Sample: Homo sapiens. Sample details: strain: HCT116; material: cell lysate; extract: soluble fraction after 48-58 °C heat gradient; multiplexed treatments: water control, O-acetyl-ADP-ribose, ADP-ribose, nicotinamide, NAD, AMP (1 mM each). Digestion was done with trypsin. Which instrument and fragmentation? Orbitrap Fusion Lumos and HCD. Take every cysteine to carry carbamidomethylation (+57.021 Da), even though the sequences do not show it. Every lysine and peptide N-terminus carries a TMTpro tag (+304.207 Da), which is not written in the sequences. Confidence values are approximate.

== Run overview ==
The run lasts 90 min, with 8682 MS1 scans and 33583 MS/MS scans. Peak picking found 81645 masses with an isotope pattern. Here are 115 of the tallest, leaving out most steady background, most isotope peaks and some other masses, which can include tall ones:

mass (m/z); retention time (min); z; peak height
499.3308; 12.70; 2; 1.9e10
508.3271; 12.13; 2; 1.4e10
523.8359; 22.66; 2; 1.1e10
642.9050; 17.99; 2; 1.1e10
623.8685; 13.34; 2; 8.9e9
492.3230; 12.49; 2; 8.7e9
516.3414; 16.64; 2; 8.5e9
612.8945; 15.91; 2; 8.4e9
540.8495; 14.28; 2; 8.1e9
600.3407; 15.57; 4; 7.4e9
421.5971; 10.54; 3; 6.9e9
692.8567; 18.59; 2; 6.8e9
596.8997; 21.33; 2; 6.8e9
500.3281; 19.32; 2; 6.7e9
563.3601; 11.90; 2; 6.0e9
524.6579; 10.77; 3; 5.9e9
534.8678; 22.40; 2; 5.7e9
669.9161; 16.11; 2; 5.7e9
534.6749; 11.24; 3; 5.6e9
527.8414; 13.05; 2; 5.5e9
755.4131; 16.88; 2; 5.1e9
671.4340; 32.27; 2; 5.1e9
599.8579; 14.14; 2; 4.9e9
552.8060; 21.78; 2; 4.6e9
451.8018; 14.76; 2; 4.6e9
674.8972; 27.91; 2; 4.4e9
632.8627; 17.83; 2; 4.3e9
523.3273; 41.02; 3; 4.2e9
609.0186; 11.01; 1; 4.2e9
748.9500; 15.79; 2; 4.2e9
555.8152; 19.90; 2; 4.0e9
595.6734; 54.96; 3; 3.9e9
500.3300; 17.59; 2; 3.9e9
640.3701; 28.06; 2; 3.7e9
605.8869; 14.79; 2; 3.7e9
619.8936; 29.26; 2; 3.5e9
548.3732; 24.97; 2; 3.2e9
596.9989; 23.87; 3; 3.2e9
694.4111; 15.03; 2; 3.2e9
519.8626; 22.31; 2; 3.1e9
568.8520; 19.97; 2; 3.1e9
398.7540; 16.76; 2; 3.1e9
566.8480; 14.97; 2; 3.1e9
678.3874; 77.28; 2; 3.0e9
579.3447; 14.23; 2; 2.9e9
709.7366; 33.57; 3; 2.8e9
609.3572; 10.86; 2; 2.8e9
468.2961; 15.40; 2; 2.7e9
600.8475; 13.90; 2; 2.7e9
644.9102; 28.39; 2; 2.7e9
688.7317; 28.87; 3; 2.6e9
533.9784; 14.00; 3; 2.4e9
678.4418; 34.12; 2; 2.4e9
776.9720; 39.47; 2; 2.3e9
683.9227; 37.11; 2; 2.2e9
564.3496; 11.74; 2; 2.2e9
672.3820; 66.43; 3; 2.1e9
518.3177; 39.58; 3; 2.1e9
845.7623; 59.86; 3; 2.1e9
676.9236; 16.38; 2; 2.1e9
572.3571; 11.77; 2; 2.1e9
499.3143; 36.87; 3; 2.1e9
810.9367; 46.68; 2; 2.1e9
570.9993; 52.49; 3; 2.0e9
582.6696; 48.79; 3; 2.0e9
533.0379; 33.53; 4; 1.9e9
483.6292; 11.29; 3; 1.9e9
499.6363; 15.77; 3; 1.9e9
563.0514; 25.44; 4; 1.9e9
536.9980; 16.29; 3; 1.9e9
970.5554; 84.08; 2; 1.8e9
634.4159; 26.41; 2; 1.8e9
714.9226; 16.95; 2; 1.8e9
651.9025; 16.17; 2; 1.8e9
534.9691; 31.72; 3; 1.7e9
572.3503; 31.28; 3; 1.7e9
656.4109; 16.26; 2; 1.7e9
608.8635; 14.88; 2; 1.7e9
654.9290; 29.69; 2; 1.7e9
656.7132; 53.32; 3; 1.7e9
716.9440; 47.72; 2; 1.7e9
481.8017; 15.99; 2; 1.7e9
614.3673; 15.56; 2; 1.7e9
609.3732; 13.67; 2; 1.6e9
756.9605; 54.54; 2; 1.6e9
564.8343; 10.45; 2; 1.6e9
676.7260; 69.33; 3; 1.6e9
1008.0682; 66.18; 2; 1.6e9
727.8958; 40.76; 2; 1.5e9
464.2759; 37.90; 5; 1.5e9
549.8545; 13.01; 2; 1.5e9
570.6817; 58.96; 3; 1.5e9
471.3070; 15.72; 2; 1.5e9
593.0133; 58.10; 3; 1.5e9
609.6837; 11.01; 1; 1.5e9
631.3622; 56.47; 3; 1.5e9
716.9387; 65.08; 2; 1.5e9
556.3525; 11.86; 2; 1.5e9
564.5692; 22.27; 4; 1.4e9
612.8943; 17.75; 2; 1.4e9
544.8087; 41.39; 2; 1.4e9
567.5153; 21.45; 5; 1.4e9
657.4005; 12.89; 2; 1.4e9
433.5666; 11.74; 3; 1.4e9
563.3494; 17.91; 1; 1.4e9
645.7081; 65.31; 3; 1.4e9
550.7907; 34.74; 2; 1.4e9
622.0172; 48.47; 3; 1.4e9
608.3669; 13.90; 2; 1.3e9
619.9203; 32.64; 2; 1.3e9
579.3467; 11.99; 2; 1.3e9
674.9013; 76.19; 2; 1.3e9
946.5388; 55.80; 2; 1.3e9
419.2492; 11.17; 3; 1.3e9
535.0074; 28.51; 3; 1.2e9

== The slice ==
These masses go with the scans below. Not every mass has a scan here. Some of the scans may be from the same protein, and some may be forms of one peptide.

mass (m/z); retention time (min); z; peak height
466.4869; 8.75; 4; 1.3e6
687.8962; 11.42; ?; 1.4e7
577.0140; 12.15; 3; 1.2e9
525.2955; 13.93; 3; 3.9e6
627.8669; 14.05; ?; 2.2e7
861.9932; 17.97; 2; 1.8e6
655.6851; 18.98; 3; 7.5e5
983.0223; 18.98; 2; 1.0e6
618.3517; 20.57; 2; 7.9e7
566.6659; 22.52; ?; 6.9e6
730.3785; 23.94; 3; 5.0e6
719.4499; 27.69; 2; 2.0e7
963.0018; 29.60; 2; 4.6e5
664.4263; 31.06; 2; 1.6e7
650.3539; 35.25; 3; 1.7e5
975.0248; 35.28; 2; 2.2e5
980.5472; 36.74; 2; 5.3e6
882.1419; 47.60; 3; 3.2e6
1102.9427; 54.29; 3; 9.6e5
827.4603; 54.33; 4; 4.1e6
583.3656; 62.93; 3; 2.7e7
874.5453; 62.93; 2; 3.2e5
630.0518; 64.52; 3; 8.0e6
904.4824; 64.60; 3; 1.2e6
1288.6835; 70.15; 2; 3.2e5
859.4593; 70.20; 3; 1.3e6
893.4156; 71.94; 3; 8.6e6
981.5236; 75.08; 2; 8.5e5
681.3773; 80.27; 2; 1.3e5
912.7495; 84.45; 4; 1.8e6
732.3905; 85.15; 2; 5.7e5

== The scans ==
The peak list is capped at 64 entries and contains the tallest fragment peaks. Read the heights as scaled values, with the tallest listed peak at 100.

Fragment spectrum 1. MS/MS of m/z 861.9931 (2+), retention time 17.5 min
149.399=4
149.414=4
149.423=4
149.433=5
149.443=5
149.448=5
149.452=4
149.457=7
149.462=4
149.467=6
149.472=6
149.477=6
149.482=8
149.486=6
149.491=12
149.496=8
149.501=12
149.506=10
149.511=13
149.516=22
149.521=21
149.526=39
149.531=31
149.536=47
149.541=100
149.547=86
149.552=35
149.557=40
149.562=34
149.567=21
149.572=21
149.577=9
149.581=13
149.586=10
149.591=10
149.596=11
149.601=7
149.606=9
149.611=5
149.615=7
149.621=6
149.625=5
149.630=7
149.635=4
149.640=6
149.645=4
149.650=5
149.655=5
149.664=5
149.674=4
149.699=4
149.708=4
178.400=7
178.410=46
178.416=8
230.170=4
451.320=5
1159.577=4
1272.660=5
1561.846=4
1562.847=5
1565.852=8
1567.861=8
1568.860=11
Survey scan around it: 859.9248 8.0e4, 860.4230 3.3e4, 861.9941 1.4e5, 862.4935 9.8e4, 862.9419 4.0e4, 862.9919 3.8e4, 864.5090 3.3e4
Fragment matches: 451.32 [y1+]; 1159.58 [b8+]; 1272.66 [b9+]
Hits:
- PFSNSHNALK 0.60

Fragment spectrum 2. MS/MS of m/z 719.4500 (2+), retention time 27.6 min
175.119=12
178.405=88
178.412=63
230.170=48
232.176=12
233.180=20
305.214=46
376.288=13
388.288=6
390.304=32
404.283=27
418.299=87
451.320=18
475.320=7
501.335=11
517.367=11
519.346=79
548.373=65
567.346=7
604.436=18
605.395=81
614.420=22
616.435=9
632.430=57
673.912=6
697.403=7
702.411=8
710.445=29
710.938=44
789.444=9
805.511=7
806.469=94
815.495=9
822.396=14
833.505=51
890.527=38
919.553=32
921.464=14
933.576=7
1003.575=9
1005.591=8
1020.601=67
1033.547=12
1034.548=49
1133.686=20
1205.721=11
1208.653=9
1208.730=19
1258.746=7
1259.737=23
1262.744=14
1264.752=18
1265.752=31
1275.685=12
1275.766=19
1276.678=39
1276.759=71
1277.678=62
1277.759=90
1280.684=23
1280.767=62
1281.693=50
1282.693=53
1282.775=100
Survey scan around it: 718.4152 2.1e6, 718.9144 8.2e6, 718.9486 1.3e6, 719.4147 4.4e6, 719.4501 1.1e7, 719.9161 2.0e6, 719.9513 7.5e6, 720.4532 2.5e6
Fragment matches: 451.32 [y1+]; 548.37 [y2+]; 605.40 [y3+]; 806.47 [y5+]; 919.55 [y6+]; 1020.60 [y7+]; 418.30 [b1+]; 519.35 [b2+]; 632.43 [b3+]; 833.51 [b5+]; 890.53 [b6+]; 702.41 [y4-NH3+]; 789.44 [y5-NH3+]; 1003.58 [y7-NH3+]; 501.34 [b2-H2O+]; 614.42 [b3-H2O+]; 815.50 [b5-H2O+]; 390.30 [a1+]; 604.44 [a3+]; 805.51 [a5+]; 710.45 [prec-H2O++]; 710.94 [prec-NH3++]; 305.21 [whole tag]
Hits:
- LTISNGPK 0.99

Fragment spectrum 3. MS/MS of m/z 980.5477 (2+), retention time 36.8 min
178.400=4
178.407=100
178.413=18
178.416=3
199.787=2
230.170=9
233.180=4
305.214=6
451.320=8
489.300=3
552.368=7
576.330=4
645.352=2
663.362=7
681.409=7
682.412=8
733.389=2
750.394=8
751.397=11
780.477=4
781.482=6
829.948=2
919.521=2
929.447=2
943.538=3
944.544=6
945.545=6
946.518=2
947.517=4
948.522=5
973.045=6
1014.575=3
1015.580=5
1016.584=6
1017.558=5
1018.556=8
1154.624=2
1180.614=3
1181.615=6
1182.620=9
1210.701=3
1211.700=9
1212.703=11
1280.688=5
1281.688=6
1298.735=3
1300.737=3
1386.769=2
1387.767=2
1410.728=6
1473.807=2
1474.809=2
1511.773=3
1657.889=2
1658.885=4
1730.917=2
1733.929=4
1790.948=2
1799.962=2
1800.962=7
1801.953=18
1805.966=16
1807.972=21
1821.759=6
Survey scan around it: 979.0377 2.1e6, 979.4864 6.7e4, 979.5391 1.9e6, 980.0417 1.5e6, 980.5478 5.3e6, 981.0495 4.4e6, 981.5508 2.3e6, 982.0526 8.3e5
Fragment matches: 451.32 [y1+]; 552.37 [y2+]; 681.41 [y3+]; 780.48 [y4+]; 943.54 [y5+]; 1014.58 [y6+]; 1210.70 [y8+]; 489.30 [b2+]; 576.33 [b3+]; 663.36 [b4+]; 750.39 [b5+]; 946.52 [b7+]; 1017.56 [b8+]; 1180.61 [b9+]; 645.35 [b4-H2O+]; 305.21 [whole tag]
Hits:
- PSSSSPVAYVETK 0.99

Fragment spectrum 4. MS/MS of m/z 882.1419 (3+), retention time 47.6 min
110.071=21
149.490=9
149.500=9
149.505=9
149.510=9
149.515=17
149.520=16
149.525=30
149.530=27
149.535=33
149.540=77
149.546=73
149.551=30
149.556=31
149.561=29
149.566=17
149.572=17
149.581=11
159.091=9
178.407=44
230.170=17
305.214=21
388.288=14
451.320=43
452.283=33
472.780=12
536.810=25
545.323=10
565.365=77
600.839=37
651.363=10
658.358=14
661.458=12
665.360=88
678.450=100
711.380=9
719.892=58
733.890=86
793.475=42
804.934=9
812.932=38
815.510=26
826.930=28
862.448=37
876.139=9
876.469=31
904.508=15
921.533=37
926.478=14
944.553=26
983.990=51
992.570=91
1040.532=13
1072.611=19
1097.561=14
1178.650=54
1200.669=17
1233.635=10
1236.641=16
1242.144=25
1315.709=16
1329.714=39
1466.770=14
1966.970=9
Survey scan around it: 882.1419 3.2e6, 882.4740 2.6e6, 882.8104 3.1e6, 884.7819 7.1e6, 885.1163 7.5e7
Fragment matches: 451.32 [y1+]; 793.48 [y4+]; 921.53 [y5+]; 992.57 [y6+]; 1178.65 [y7+]; 1315.71 [y8+]; 658.36 [y8++]; 452.28 [b1+]; 565.37 [b2+]; 678.45 [b3+]; 815.51 [b4+]; 944.55 [b5+]; 472.78 [b5++]; 1072.61 [b6+]; 536.81 [b6++]; 1200.67 [b7+]; 600.84 [b7++]; 1329.71 [b8+]; 665.36 [b8++]; 1466.77 [b9+]; 733.89 [b9++]; 826.93 [b10++]; 862.45 [b11++]; 926.48 [b12++]; 1966.97 [b13+]; 983.99 [b13++]; 1040.53 [b14++]; 1097.56 [b15++]; 904.51 [y5-NH3+]; 876.14 [prec-H2O+++]; 876.47 [prec-NH3+++]; 110.07 [immonium H]; 159.09 [immonium W]; 305.21 [whole tag]
Hits:
- FLIHEQQEHWAQDLNK 0.99

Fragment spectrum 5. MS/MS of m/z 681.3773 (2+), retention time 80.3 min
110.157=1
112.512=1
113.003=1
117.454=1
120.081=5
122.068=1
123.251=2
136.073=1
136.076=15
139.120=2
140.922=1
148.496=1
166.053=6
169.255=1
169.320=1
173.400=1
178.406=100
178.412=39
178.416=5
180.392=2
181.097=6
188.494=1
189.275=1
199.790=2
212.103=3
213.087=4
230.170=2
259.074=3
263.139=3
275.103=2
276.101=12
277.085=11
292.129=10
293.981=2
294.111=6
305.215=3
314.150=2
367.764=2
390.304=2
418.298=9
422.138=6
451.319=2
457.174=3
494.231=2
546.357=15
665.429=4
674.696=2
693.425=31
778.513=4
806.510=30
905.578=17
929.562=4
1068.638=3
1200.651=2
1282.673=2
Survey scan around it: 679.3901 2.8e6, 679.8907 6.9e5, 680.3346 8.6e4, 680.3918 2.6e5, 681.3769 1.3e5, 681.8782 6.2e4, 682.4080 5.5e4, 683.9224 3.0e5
Fragment matches: 166.05 [y1+]; 294.11 [y2+]; 457.17 [y3+]; 418.30 [b1+]; 546.36 [b2+]; 693.43 [b3+]; 806.51 [b4+]; 905.58 [b5+]; 1068.64 [b6+]; 276.10 [y2-H2O+]; 277.09 [y2-NH3+]; 390.30 [a1+]; 665.43 [a3+]; 778.51 [a4+]; 120.08 [immonium F]; 136.08 [immonium Y]; 305.22 [whole tag]
Hits:
- IQFLVYQM[+15.9949] 0.99

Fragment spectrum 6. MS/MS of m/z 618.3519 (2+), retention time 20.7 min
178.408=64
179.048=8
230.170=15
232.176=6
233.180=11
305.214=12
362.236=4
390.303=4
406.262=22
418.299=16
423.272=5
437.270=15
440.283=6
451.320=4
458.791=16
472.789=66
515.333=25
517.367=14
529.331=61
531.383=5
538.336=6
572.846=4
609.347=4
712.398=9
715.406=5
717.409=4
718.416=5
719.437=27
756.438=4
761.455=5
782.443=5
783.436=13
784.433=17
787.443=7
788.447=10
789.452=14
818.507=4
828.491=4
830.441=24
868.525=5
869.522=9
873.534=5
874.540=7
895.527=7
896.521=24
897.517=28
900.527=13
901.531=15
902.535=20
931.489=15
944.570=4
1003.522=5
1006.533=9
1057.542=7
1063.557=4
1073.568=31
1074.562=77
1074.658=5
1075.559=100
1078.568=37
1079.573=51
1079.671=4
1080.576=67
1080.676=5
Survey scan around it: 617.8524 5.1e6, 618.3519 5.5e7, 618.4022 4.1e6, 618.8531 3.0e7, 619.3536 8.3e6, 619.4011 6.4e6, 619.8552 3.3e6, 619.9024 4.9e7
Fragment matches: no ion series assigned
Hits: not identified

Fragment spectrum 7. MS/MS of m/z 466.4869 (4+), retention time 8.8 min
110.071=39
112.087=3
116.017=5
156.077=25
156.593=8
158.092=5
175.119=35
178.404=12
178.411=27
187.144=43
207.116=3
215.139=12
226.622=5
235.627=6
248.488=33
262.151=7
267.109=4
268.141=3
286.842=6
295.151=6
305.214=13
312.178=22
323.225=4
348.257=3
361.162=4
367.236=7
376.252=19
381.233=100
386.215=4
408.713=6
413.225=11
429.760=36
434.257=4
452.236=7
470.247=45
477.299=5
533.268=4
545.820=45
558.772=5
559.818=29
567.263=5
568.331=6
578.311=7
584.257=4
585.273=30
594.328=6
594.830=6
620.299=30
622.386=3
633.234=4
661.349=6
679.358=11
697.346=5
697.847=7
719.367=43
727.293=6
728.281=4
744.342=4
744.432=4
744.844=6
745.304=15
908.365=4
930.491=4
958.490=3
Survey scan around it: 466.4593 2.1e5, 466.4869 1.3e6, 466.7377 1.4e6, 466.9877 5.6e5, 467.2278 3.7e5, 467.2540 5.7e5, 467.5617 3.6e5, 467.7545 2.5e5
Fragment matches: 175.12 [y1+]; 312.18 [y2+]; 156.59 [y2++]; 413.23 [y3+]; 207.12 [y3++]; 470.25 [y4+]; 235.63 [y4++]; 585.27 [y5+]; 745.30 [y6+]; 908.37 [y7+]; 744.34 [y12++]; 376.25 [b1+]; 477.30 [b2+]; 381.23 [b4++]; 429.76 [b5++]; 559.82 [b7++]; 697.35 [b9++]; 158.09 [y1-NH3+]; 295.15 [y2-NH3+]; 452.24 [y4-H2O+]; 226.62 [y4-H2O++]; 567.26 [y5-H2O+]; 727.29 [y6-H2O+]; 728.28 [y6-NH3+]; 744.43 [b4-NH3+]; 348.26 [a1+]; 386.22 [int(TQR)]; 633.23 [int(PPYCD)]; 110.07 [immonium H]; 112.09 [immonium R-NH3]; 305.21 [whole tag]; 697.85 [b9++ isotope]; 744.84 [y12++ isotope]
Hits:
- ATQRPPYCDGTHR 0.99

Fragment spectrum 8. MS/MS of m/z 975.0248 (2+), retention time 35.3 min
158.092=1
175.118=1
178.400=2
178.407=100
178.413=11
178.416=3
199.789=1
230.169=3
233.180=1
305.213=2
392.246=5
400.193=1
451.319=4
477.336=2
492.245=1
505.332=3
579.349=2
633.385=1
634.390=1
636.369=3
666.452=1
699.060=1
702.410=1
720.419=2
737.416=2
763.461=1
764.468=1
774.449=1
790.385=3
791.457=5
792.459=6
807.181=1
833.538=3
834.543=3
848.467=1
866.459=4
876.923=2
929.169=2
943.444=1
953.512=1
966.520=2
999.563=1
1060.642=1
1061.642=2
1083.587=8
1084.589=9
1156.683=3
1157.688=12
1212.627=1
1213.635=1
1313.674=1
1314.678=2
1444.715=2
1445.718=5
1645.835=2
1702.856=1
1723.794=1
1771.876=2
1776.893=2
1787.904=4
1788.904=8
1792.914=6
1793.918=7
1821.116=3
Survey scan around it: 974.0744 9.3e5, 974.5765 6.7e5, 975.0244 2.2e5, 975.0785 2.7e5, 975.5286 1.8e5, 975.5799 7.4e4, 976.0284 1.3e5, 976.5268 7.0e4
Fragment matches: 175.12 [y1+]; 1083.59 [y9+]; 1212.63 [y10+]; 1313.67 [y11+]; 1444.72 [y12+]; 392.25 [b1+]; 505.33 [b2+]; 636.37 [b3+]; 737.42 [b4+]; 866.46 [b5+]; 158.09 [y1-NH3+]; 400.19 [y3-NH3+]; 477.34 [a2+]; 305.21 [whole tag]; 1084.59 [y9+ isotope]; 1213.64 [y10+ isotope]
Hits:
- SIMTEPQITQVNQR 0.85

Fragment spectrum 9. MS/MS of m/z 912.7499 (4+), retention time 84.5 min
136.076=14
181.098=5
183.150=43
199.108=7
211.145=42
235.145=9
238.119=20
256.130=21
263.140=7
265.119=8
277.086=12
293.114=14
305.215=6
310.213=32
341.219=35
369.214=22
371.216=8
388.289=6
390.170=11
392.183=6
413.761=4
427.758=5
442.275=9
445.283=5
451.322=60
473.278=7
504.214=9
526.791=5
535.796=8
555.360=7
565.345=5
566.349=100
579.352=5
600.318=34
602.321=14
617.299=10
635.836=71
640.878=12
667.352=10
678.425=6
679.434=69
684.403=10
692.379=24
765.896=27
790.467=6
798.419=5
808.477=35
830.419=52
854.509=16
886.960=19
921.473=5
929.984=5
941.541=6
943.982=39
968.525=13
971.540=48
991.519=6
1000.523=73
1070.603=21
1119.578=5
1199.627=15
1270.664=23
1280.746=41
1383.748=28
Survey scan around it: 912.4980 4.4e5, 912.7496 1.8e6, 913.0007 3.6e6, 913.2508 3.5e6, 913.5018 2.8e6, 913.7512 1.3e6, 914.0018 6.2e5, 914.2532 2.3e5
Fragment matches: 451.32 [y1+]; 566.35 [y2+]; 679.43 [y3+]; 808.48 [y4+]; 971.54 [y5+]; 1070.60 [y6+]; 1280.75 [y8+]; 640.88 [y8++]; 442.28 [b1+]; 555.36 [b2+]; 684.40 [b3+]; 371.22 [b4++]; 854.51 [b5+]; 427.76 [b5++]; 941.54 [b6+]; 535.80 [b7++]; 1199.63 [b8+]; 600.32 [b8++]; 1270.66 [b9+]; 635.84 [b9++]; 1383.75 [b10+]; 692.38 [b10++]; 765.90 [b11++]; 830.42 [b12++]; 886.96 [b13++]; 943.98 [b14++]; 1000.52 [b15++]; 790.47 [y4-H2O+]; 526.79 [b7-H2O++]; 991.52 [b15-H2O++]; 1119.58 [b18-NH3++]; 181.10 [int(PT-H2O)]; 183.15 [int(LP-CO)]; 199.11 [int(PT)]; 211.15 [int(LP)]; 235.15 [int(VY-CO)]; 238.12 [int(PTG-H2O)]; 256.13 [int(PTG)]; 263.14 [int(VY)]; 265.12 [int(YE-CO)]; 277.09 [int(M[+15.9949]E)]; 293.11 [int(YE)]; 310.21 [int(PIV)]; 341.22 [int(LNL)]; 369.21 [int(LPTG)]; 390.17 [int(IM[+15.9949]E)]; 392.18 [int(VYE)]; 473.28 [int(PIVY)]; 504.21 [int(M[+15.9949]ELN)]; 579.35 [int(PTGIPI)]; 602.32 [int(PIVYE)]; 136.08 [immonium Y]; 305.22 [whole tag]
Hits:
- HLEGLSEEAIM[+15.9949]ELNLPTGIPIVYELDK 0.99

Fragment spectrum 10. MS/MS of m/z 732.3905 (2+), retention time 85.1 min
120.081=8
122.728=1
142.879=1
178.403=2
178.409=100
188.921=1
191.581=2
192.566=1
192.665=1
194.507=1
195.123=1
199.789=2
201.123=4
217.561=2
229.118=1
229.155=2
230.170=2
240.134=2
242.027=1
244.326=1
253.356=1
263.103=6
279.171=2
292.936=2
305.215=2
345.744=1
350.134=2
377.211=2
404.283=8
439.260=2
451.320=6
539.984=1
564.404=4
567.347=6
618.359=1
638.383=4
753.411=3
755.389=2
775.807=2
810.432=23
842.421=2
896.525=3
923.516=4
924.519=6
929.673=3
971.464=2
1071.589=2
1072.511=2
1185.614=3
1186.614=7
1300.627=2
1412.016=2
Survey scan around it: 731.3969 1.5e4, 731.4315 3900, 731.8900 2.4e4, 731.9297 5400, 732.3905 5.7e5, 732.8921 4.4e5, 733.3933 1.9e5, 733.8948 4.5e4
Fragment matches: 279.17 [y2+]; 404.28 [b1+]; 567.35 [b2+]; 638.38 [b3+]; 753.41 [b4+]; 810.43 [b5+]; 923.52 [b6+]; 1185.61 [b8+]; 350.13 [int(YAD)]; 120.08 [immonium F]; 305.22 [whole tag]
Hits:
- VYADGIFDLF 0.99

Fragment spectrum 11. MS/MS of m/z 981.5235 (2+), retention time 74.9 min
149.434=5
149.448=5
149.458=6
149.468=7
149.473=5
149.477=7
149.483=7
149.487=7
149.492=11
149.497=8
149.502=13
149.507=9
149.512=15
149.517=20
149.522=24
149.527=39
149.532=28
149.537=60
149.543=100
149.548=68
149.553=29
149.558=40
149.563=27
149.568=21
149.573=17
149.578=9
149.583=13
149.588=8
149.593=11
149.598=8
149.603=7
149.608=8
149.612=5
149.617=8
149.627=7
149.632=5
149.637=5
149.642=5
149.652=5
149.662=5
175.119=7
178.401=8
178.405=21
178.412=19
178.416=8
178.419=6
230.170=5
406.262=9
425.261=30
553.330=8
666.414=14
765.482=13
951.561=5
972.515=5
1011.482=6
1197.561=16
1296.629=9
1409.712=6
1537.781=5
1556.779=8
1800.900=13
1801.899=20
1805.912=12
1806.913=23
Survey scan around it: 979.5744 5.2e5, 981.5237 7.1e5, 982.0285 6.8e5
Fragment matches: 175.12 [y1+]; 425.26 [y3+]; 1011.48 [y8+]; 1197.56 [y9+]; 1296.63 [y10+]; 1409.71 [y11+]; 1556.78 [y12+]; 406.26 [b1+]; 553.33 [b2+]; 666.41 [b3+]; 765.48 [b4+]; 951.56 [b5+]; 1537.78 [b10+]; 972.52 [prec-H2O++]
Hits:
- TFLVWVNEEDHLR 0.90

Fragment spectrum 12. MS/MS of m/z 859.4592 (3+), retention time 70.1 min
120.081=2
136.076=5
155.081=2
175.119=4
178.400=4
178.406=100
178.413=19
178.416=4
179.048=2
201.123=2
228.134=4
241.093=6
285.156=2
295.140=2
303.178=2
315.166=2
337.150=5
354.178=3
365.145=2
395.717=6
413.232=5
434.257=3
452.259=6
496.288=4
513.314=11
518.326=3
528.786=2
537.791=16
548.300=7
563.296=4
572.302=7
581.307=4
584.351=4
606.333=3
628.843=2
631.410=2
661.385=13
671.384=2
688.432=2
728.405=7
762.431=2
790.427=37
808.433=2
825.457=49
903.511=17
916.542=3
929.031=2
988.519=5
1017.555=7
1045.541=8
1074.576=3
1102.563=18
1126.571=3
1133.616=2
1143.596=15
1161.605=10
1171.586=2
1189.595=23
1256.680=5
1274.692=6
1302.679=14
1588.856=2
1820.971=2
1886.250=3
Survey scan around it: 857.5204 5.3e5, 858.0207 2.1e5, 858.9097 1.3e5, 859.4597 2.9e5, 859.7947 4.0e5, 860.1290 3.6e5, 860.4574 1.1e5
Fragment matches: 175.12 [y1+]; 303.18 [y2+]; 513.31 [y4+]; 584.35 [y5+]; 671.38 [y6+]; 728.41 [y7+]; 825.46 [y8+]; 413.23 [y8++]; 988.52 [y9+]; 1045.54 [y10+]; 1102.56 [y11+]; 1189.60 [y12+]; 1302.68 [y13+]; 434.26 [b1+]; 548.30 [b2+]; 661.39 [b3+]; 790.43 [b4+]; 903.51 [b5+]; 1017.56 [b6+]; 1074.58 [b7+]; 1161.61 [b8+]; 1274.69 [b9+]; 1588.86 [b13+]; 496.29 [y4-NH3+]; 808.43 [y8-NH3+]; 1171.59 [y12-H2O+]; 1143.60 [b8-H2O+]; 1256.68 [b9-H2O+]; 762.43 [a4+]; 1133.62 [a8+]; 155.08 [int(PG)]; 201.12 [int(SI)]; 228.13 [int(NL)]; 285.16 [int(LNG)]; 315.17 [int(LSGG)]; 365.15 [int(SGGY)]; 136.08 [immonium Y]
Hits:
- ENLELNGSILSGGYPGSAPLQR 0.99

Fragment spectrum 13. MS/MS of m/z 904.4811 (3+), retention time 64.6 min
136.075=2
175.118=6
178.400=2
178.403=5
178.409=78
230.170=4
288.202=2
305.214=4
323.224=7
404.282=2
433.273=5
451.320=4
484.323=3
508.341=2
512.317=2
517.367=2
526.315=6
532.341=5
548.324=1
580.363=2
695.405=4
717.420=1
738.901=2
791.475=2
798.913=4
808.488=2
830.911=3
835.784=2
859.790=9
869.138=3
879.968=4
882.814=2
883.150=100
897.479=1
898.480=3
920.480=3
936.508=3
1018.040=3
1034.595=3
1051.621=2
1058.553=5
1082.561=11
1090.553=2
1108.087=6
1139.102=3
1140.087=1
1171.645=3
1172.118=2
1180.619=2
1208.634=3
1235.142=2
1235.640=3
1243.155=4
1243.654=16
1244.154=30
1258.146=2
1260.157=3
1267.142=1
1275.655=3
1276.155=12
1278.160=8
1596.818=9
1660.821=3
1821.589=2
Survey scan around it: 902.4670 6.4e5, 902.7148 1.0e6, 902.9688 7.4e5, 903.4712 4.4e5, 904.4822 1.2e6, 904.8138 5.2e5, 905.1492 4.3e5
Fragment matches: 175.12 [y1+]; 288.20 [y2+]; 548.32 [y4+]; 1235.64 [y10+]; 1660.82 [y14+]; 830.91 [y14++]; 1090.55 [y18++]; 1140.09 [y19++]; 433.27 [b1+]; 532.34 [b2+]; 695.41 [b3+]; 808.49 [b4+]; 1051.62 [b6+]; 526.32 [b6++]; 738.90 [b10++]; 879.97 [b13++]; 936.51 [b14++]; 1018.04 [b15++]; 1082.56 [b16++]; 1139.10 [b17++]; 484.32 [y4-CH4SO+]; 1171.65 [y10-CH4SO+]; 1596.82 [y14-CH4SO+]; 798.91 [y14-CH4SO++]; 1058.55 [y18-CH4SO++]; 1108.09 [y19-CH4SO++]; 1034.60 [b6-NH3+]; 1260.16 [b19-H2O++]; 883.15 [prec-CH4SO+++]; 898.48 [prec-H2O+++]; 136.08 [immonium Y]; 305.21 [whole tag]
Hits:
- QVYLSRPPACPQGLYELM[+15.9949]LR 0.99

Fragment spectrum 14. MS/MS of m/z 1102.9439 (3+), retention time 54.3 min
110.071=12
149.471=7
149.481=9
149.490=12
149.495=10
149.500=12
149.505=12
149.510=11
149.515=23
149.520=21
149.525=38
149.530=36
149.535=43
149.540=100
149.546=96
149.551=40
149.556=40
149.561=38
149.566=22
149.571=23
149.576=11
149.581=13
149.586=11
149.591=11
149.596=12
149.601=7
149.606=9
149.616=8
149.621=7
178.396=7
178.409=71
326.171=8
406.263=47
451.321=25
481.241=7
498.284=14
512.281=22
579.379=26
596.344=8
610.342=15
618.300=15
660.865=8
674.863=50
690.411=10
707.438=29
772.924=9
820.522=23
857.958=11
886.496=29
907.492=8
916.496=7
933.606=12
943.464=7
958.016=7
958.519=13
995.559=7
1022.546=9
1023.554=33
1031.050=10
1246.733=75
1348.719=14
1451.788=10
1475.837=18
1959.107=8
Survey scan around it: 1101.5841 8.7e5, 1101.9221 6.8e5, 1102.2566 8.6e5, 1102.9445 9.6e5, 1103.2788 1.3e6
Fragment matches: 451.32 [y1+]; 579.38 [y2+]; 707.44 [y3+]; 820.52 [y4+]; 933.61 [y5+]; 1246.73 [y8+]; 1475.84 [y10+]; 1959.11 [y15+]; 406.26 [b1+]; 886.50 [b6+]; 1023.55 [b7+]; 512.28 [b7++]; 610.34 [b9++]; 1348.72 [b10+]; 674.86 [b10++]; 772.92 [b12++]; 916.50 [b15++]; 1031.05 [b17++]; 690.41 [y3-NH3+]; 857.96 [b14-H2O++]; 907.49 [b15-H2O++]; 958.02 [b16-H2O++]; 1022.55 [b17-NH3++]; 995.56 [a7+]; 326.17 [int(PVE)]; 481.24 [int(PPTAN)]; 618.30 [int(PPTANH)]; 110.07 [immonium H]; 958.52 [b16-H2O++ isotope]
Hits:
- TPPTANHPVEPVTSVTQPSELLQQK 0.99

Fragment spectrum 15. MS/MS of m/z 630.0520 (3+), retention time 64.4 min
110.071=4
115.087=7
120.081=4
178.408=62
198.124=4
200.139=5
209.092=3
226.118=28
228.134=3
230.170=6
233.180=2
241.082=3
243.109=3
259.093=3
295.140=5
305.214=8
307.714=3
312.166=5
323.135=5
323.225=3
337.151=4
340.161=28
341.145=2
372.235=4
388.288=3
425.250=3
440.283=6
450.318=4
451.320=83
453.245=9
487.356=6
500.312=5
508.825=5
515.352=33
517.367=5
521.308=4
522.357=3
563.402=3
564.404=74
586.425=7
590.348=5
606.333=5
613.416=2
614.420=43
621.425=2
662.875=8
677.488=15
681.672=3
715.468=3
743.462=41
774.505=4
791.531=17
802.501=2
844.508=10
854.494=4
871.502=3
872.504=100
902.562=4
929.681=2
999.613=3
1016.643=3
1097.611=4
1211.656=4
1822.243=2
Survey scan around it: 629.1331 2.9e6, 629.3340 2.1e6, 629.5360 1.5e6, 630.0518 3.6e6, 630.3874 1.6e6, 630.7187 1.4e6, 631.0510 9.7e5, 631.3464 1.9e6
Fragment matches: 451.32 [y1+]; 564.40 [y2+]; 677.49 [y3+]; 791.53 [y4+]; 1016.64 [y6+]; 508.83 [y6++]; 515.35 [b2+]; 614.42 [b3+]; 743.46 [b4+]; 872.50 [b5+]; 1097.61 [b7+]; 1211.66 [b8+]; 774.51 [y4-NH3+]; 902.56 [y5-NH3+]; 999.61 [y6-NH3+]; 500.31 [y6-NH3++]; 854.49 [b5-H2O+]; 487.36 [a2+]; 586.43 [a3+]; 715.47 [a4+]; 844.51 [a5+]; 198.12 [int(PQ-CO)]; 200.14 [int(NL-CO)]; 226.12 [int(PQ)]; 228.13 [int(NL)]; 241.08 [int(EE-H2O)]; 243.11 [int(QN)]; 259.09 [int(EE)]; 340.16 [int(PQN)]; 453.25 [int(PQNL)]; 305.21 [whole tag]
Hits:
- PLVEEPQNLIK 0.99

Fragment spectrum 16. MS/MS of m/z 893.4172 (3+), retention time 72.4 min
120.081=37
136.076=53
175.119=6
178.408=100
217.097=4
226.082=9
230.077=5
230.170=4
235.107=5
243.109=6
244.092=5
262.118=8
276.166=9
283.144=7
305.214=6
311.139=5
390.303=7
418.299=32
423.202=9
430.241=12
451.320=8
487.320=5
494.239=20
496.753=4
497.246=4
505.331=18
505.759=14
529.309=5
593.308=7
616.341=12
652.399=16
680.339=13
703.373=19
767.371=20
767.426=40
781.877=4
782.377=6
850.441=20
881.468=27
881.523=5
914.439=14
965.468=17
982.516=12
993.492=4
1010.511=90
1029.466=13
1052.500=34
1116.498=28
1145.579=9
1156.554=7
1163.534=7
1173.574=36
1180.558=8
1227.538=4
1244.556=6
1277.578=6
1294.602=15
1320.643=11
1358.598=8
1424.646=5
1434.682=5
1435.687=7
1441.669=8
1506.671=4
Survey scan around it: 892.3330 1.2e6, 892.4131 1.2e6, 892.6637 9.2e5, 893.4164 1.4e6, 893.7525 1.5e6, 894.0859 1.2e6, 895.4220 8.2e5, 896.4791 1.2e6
Fragment matches: 175.12 [y1+]; 276.17 [y2+]; 423.20 [y3+]; 494.24 [y4+]; 593.31 [y5+]; 680.34 [y6+]; 767.37 [y7+]; 914.44 [y8+]; 1029.47 [y9+]; 1116.50 [y10+]; 1244.56 [y11+]; 1358.60 [y12+]; 418.30 [b1+]; 505.33 [b2+]; 652.40 [b3+]; 767.43 [b4+]; 881.47 [b5+]; 1010.51 [b6+]; 1173.57 [b7+]; 1320.64 [b8+]; 1434.68 [b9+]; 430.24 [y4-CH4SO+]; 529.31 [y5-CH4SO+]; 616.34 [y6-CH4SO+]; 703.37 [y7-CH4SO+]; 850.44 [y8-CH4SO+]; 965.47 [y9-CH4SO+]; 1052.50 [y10-CH4SO+]; 1180.56 [y11-CH4SO+]; 1227.54 [y11-NH3+]; 1294.60 [y12-CH4SO+]; 1441.67 [y13-CH4SO+]; 487.32 [b2-H2O+]; 993.49 [b6-NH3+]; 1156.55 [b7-NH3+]; 390.30 [a1+]; 982.52 [a6+]; 1145.58 [a7+]; 217.10 [int(SF-H2O)]; 226.08 [int(NE-H2O)]; 230.08 [int(DN)]; 235.11 [int(SF)]; 243.11 [int(NQ)]; 244.09 [int(NE)]; 262.12 [int(FN)]; 283.14 [int(YF-CO)]; 311.14 [int(YF)]; 120.08 [immonium F]; 136.08 [immonium Y]; 305.21 [whole tag]; 1435.69 [b9+ isotope]
Hits:
- ISFDNEYFNQSDFSSVAM[+15.9949]TR 0.99

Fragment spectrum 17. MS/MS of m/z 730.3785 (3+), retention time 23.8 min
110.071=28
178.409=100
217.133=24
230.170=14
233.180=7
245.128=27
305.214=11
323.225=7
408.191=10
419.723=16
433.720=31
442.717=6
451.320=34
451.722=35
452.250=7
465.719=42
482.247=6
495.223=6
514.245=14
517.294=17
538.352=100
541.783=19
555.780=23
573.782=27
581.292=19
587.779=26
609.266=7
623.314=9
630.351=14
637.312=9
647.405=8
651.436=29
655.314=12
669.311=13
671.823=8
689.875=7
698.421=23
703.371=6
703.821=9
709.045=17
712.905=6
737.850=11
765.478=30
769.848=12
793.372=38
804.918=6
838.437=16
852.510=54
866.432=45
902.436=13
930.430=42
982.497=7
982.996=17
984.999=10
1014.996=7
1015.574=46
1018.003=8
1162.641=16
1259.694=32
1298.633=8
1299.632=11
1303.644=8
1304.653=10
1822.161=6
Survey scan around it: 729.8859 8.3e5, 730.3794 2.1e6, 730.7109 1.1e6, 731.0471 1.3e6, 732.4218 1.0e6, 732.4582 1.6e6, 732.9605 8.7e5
Fragment matches: 451.32 [y1+]; 538.35 [y2+]; 651.44 [y3+]; 765.48 [y4+]; 852.51 [y5+]; 1015.57 [y6+]; 1162.64 [y7+]; 1259.69 [y8+]; 630.35 [y8++]; 804.92 [y11++]; 452.25 [b1+]; 581.29 [b2+]; 793.37 [b4+]; 930.43 [b5+]; 465.72 [b5++]; 514.25 [b6++]; 587.78 [b7++]; 669.31 [b8++]; 769.85 [b10++]; 689.88 [y9-H2O++]; 517.29 [b2-CH4SO+]; 866.43 [b5-CH4SO+]; 703.82 [b9-H2O++]; 902.44 [a5+]; 709.05 [prec-CH4SO+++]; 217.13 [int(PF-CO)]; 245.13 [int(PF)]; 408.19 [int(PFY)]; 495.22 [int(PFYS)]; 609.27 [int(PFYSN)]; 110.07 [immonium H]; 305.21 [whole tag]
Hits:
- M[+15.9949]EPDHPFYSNISK 0.99

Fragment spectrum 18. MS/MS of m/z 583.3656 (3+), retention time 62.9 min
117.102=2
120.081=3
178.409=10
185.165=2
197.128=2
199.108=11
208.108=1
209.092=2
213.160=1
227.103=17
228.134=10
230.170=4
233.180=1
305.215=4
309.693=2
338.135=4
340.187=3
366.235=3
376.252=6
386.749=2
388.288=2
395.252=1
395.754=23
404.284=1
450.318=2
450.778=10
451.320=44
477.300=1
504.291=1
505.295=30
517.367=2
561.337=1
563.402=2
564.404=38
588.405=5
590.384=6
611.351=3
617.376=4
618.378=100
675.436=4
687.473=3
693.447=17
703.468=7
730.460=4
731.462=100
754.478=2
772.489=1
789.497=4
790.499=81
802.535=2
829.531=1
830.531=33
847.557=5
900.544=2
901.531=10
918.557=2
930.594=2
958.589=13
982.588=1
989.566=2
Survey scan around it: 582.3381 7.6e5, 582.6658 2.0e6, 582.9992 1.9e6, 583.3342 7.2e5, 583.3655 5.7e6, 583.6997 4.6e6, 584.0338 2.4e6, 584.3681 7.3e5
Fragment matches: 451.32 [y1+]; 564.40 [y2+]; 693.45 [y3+]; 790.50 [y4+]; 395.75 [y4++]; 918.56 [y5+]; 376.25 [b1+]; 505.30 [b2+]; 618.38 [b3+]; 731.46 [b4+]; 830.53 [b5+]; 958.59 [b6+]; 675.44 [y3-H2O+]; 772.49 [y4-H2O+]; 386.75 [y4-H2O++]; 900.54 [y5-H2O+]; 901.53 [y5-NH3+]; 450.78 [y5-H2O++]; 477.30 [a2+]; 590.38 [a3+]; 703.47 [a4+]; 802.54 [a5+]; 930.59 [a6+]; 185.17 [int(IV-CO)]; 199.11 [int(PE-CO)]; 209.09 [int(PE-H2O)]; 213.16 [int(IV)]; 227.10 [int(PE)]; 228.13 [int(VQ)]; 340.19 [int(PEL)]; 305.22 [whole tag]
Hits:
- AELIVQPELK 0.99

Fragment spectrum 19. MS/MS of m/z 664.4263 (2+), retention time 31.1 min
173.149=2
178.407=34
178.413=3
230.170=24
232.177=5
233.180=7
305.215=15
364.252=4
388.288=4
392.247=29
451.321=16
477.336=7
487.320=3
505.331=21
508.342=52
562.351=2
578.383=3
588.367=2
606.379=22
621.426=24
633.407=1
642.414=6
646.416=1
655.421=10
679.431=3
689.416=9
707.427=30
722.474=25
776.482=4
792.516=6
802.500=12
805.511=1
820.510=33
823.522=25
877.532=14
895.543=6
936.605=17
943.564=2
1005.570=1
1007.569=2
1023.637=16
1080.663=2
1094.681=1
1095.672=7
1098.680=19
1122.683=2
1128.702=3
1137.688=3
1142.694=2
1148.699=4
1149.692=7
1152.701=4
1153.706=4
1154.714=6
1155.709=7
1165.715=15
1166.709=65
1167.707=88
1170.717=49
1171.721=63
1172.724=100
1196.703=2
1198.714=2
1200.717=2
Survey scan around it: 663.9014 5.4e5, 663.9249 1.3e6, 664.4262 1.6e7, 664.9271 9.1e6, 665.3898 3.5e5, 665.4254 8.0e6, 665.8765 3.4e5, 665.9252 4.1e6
Fragment matches: 451.32 [y1+]; 508.34 [y2+]; 621.43 [y3+]; 722.47 [y4+]; 823.52 [y5+]; 936.61 [y6+]; 392.25 [b1+]; 505.33 [b2+]; 606.38 [b3+]; 707.43 [b4+]; 820.51 [b5+]; 877.53 [b6+]; 805.51 [y5-H2O+]; 487.32 [b2-H2O+]; 588.37 [b3-H2O+]; 689.42 [b4-H2O+]; 802.50 [b5-H2O+]; 364.25 [a1+]; 477.34 [a2+]; 578.38 [a3+]; 679.43 [a4+]; 792.52 [a5+]; 655.42 [prec-H2O++]; 305.22 [whole tag]
Hits:
- SLTTLGK 0.99

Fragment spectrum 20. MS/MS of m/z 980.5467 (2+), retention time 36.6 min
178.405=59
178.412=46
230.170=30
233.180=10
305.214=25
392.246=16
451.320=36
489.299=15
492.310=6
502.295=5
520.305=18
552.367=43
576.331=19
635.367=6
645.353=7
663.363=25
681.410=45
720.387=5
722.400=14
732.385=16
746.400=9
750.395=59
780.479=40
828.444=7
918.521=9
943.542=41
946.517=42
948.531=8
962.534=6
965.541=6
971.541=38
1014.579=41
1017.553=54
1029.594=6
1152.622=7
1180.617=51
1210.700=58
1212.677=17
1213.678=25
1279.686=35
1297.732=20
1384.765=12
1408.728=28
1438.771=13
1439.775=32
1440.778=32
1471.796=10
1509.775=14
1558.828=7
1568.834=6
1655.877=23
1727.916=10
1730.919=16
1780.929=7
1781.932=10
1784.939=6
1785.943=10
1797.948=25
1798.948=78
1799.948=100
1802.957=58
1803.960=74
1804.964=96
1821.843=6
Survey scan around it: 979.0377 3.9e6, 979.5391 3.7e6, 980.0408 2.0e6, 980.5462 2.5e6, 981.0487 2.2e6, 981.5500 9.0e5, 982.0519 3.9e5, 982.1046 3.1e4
Same precursor as scan 3 and at about the same time. Shared peaks include that scan's b9+, y1+, y2+, y3+, y4+, y5+, y6+ and y8+.
Fragment matches: 451.32 [y1+]; 552.37 [y2+]; 681.41 [y3+]; 780.48 [y4+]; 943.54 [y5+]; 1014.58 [y6+]; 1210.70 [y8+]; 1297.73 [y9+]; 1384.77 [y10+]; 1471.80 [y11+]; 1558.83 [y12+]; 489.30 [b2+]; 576.33 [b3+]; 663.36 [b4+]; 750.40 [b5+]; 946.52 [b7+]; 1017.55 [b8+]; 1180.62 [b9+]; 1279.69 [b10+]; 1408.73 [b11+]; 1509.78 [b12+]; 645.35 [b4-H2O+]; 732.39 [b5-H2O+]; 635.37 [a4+]; 722.40 [a5+]; 918.52 [a7+]; 1152.62 [a9+]; 971.54 [prec-H2O++]; 305.21 [whole tag]
Hits:
- PSSSSPVAYVETK 0.99

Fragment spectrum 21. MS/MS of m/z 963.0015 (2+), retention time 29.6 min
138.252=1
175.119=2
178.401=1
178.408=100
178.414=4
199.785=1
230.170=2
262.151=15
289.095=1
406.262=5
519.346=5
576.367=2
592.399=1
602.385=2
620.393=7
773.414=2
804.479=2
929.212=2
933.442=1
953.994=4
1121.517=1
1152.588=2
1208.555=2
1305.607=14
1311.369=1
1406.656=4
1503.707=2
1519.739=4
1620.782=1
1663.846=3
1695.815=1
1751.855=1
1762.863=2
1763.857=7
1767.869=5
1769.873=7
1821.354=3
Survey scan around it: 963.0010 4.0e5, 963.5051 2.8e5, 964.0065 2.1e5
Fragment matches: 175.12 [y1+]; 262.15 [y2+]; 773.41 [y7+]; 933.44 [y8+]; 1121.52 [y10+]; 1208.56 [y11+]; 1305.61 [y12+]; 1406.66 [y13+]; 1519.74 [y14+]; 406.26 [b1+]; 519.35 [b2+]; 620.39 [b3+]; 804.48 [b5+]; 1152.59 [b8+]; 1663.85 [b13+]; 602.39 [b3-H2O+]; 592.40 [a3+]; 953.99 [prec-H2O++]
Hits:
- TLTPSSTCPSLVDSR 0.99

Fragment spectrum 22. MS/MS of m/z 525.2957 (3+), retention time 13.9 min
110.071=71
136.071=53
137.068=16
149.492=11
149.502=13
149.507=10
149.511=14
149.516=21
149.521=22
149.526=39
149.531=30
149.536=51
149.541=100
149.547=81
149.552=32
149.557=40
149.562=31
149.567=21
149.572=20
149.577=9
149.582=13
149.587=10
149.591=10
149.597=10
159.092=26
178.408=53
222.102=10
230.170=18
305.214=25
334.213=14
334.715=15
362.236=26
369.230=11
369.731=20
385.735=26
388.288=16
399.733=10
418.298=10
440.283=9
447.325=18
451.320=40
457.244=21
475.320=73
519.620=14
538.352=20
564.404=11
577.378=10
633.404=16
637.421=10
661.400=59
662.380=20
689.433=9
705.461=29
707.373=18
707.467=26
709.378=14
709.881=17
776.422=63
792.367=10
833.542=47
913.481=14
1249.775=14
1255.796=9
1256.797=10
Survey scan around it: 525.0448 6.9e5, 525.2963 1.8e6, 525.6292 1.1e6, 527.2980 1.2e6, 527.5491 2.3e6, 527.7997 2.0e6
Fragment matches: 451.32 [y1+]; 662.38 [y3+]; 776.42 [y4+]; 913.48 [y5+]; 457.24 [y5++]; 362.24 [b1+]; 475.32 [b2+]; 661.40 [b3+]; 399.73 [b4++]; 447.33 [a2+]; 633.40 [a3+]; 519.62 [prec-NH3+++]; 110.07 [immonium H]; 159.09 [immonium W]; 305.21 [whole tag]
Hits:
- GIWHND[-18.0106]NK 0.90

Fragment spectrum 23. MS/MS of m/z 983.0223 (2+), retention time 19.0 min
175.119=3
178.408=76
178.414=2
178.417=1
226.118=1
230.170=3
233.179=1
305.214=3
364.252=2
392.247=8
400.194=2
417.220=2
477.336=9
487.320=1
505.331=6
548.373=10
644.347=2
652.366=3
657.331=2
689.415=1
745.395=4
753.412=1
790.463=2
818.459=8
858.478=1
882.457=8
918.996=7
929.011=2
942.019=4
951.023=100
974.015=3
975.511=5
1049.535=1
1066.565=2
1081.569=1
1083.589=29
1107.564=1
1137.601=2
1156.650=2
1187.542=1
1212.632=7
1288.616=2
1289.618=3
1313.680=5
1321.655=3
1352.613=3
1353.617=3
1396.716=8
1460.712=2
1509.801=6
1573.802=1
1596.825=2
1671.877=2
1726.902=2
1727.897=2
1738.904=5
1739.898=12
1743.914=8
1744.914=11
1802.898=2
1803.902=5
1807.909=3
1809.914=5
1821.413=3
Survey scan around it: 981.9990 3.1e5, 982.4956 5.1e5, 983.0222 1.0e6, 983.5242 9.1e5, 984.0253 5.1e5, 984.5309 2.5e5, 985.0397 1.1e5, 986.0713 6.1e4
Relative to scan 8, this peptide measures about 15.99 Da heavier. The peaks in common include scan 8's b1+, b2+, y1+, y9+, y10+ and y11+. Shifted by that mass: scan 8's b3+ to 652.37, b4+ to 753.41, b5+ to 882.46, y12+ to 1460.71.
Fragment matches: 175.12 [y1+]; 417.22 [y3+]; 644.35 [y5+]; 745.40 [y6+]; 858.48 [y7+]; 1083.59 [y9+]; 1212.63 [y10+]; 1313.68 [y11+]; 1460.71 [y12+]; 1573.80 [y13+]; 392.25 [b1+]; 505.33 [b2+]; 652.37 [b3+]; 753.41 [b4+]; 882.46 [b5+]; 1107.56 [b7+]; 400.19 [y3-NH3+]; 1066.57 [y9-NH3+]; 1396.72 [y12-CH4SO+]; 1509.80 [y13-CH4SO+]; 487.32 [b2-H2O+]; 689.42 [b4-CH4SO+]; 818.46 [b5-CH4SO+]; 1156.65 [b8-CH4SO+]; 364.25 [a1+]; 477.34 [a2+]; 951.02 [prec-CH4SO++]; 974.02 [prec-H2O++]; 305.21 [whole tag]
Hits:
- SIM[+15.9949]TEPQITQVNQR 0.99

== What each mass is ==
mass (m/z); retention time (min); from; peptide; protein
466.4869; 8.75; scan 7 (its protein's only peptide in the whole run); ATQRPPYCDGTHR; CISD3 (rests on one peptide)
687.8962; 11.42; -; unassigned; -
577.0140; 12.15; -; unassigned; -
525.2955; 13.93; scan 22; GIWHND[-18.0106]NK; CKB (or a close relative)
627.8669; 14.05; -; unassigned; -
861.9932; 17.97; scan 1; PFSNSHNALK (uncertain); CKB, if the peptide is right
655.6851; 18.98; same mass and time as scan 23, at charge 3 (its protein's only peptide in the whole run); SIM[+15.9949]TEPQITQVNQR; ACOX1 (rests on one peptide)
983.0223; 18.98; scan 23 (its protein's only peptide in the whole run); SIM[+15.9949]TEPQITQVNQR; ACOX1 (rests on one peptide)
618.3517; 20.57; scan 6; unassigned; -
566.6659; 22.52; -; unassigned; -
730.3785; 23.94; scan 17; M[+15.9949]EPDHPFYSNISK; PGAM1 (or a close relative)
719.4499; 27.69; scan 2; LTISNGPK; USP10
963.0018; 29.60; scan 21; TLTPSSTCPSLVDSR; KIF1B
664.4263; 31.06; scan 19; SLTTLGK; KIF1B (or a close relative)
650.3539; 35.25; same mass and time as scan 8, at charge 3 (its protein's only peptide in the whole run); SIMTEPQITQVNQR; ACOX1 (rests on one peptide)
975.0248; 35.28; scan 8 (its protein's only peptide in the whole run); SIMTEPQITQVNQR; ACOX1 (rests on one peptide)
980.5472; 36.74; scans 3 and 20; PSSSSPVAYVETK; USP10
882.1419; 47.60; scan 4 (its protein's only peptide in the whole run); FLIHEQQEHWAQDLNK; PLCG2 (rests on one peptide)
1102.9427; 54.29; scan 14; TPPTANHPVEPVTSVTQPSELLQQK; SEC24B
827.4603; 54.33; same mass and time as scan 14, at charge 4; TPPTANHPVEPVTSVTQPSELLQQK; SEC24B
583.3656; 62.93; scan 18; AELIVQPELK; DSP
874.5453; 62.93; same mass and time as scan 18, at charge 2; AELIVQPELK; DSP
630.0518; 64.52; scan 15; PLVEEPQNLIK; ALB
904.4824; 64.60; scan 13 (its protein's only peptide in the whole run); QVYLSRPPACPQGLYELM[+15.9949]LR; DDR1 (rests on one peptide)
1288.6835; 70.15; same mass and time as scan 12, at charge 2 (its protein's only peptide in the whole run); ENLELNGSILSGGYPGSAPLQR; PRC1 (rests on one peptide)
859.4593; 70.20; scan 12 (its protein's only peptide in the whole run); ENLELNGSILSGGYPGSAPLQR; PRC1 (rests on one peptide)
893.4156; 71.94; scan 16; ISFDNEYFNQSDFSSVAM[+15.9949]TR; KIF1B
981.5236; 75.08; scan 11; TFLVWVNEEDHLR; CKB
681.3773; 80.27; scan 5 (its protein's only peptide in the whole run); IQFLVYQM[+15.9949]; MAPK12 (rests on one peptide)
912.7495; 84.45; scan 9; HLEGLSEEAIM[+15.9949]ELNLPTGIPIVYELDK; PGAM1
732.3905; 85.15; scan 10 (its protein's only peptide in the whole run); VYADGIFDLF; PCYT1A (or a close relative) (rests on one peptide)

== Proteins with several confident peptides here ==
- Scans 2, 3 and 20: 2 peptides of Ubiquitin carboxyl-terminal hydrolase 10 (USP10, Q14694). These scans cover residues 351-363 and 553-560 of its 798 residues.
- Scans 9 and 17: 2 peptides of Phosphoglycerate mutase 1 (PGAM1, P18669). These scans cover residues 126-138 and 196-222 of its 254 residues. 1 of the peptides could also come from a close relative.
- Scans 11 and 22: 2 peptides of Creatine kinase B-type (CKB, P12277). These scans cover residues 216-236 of its 381 residues. 1 of the peptides could also come from a close relative. Scan 1 may belong here too.
- Scans 16, 19 and 21: 3 peptides of Kinesin-like protein KIF1B (KIF1B, O60333). These scans cover residues 274-280, 1034-1053 and 1628-1642 of its 1816 residues. 1 of the peptides could also come from a close relative.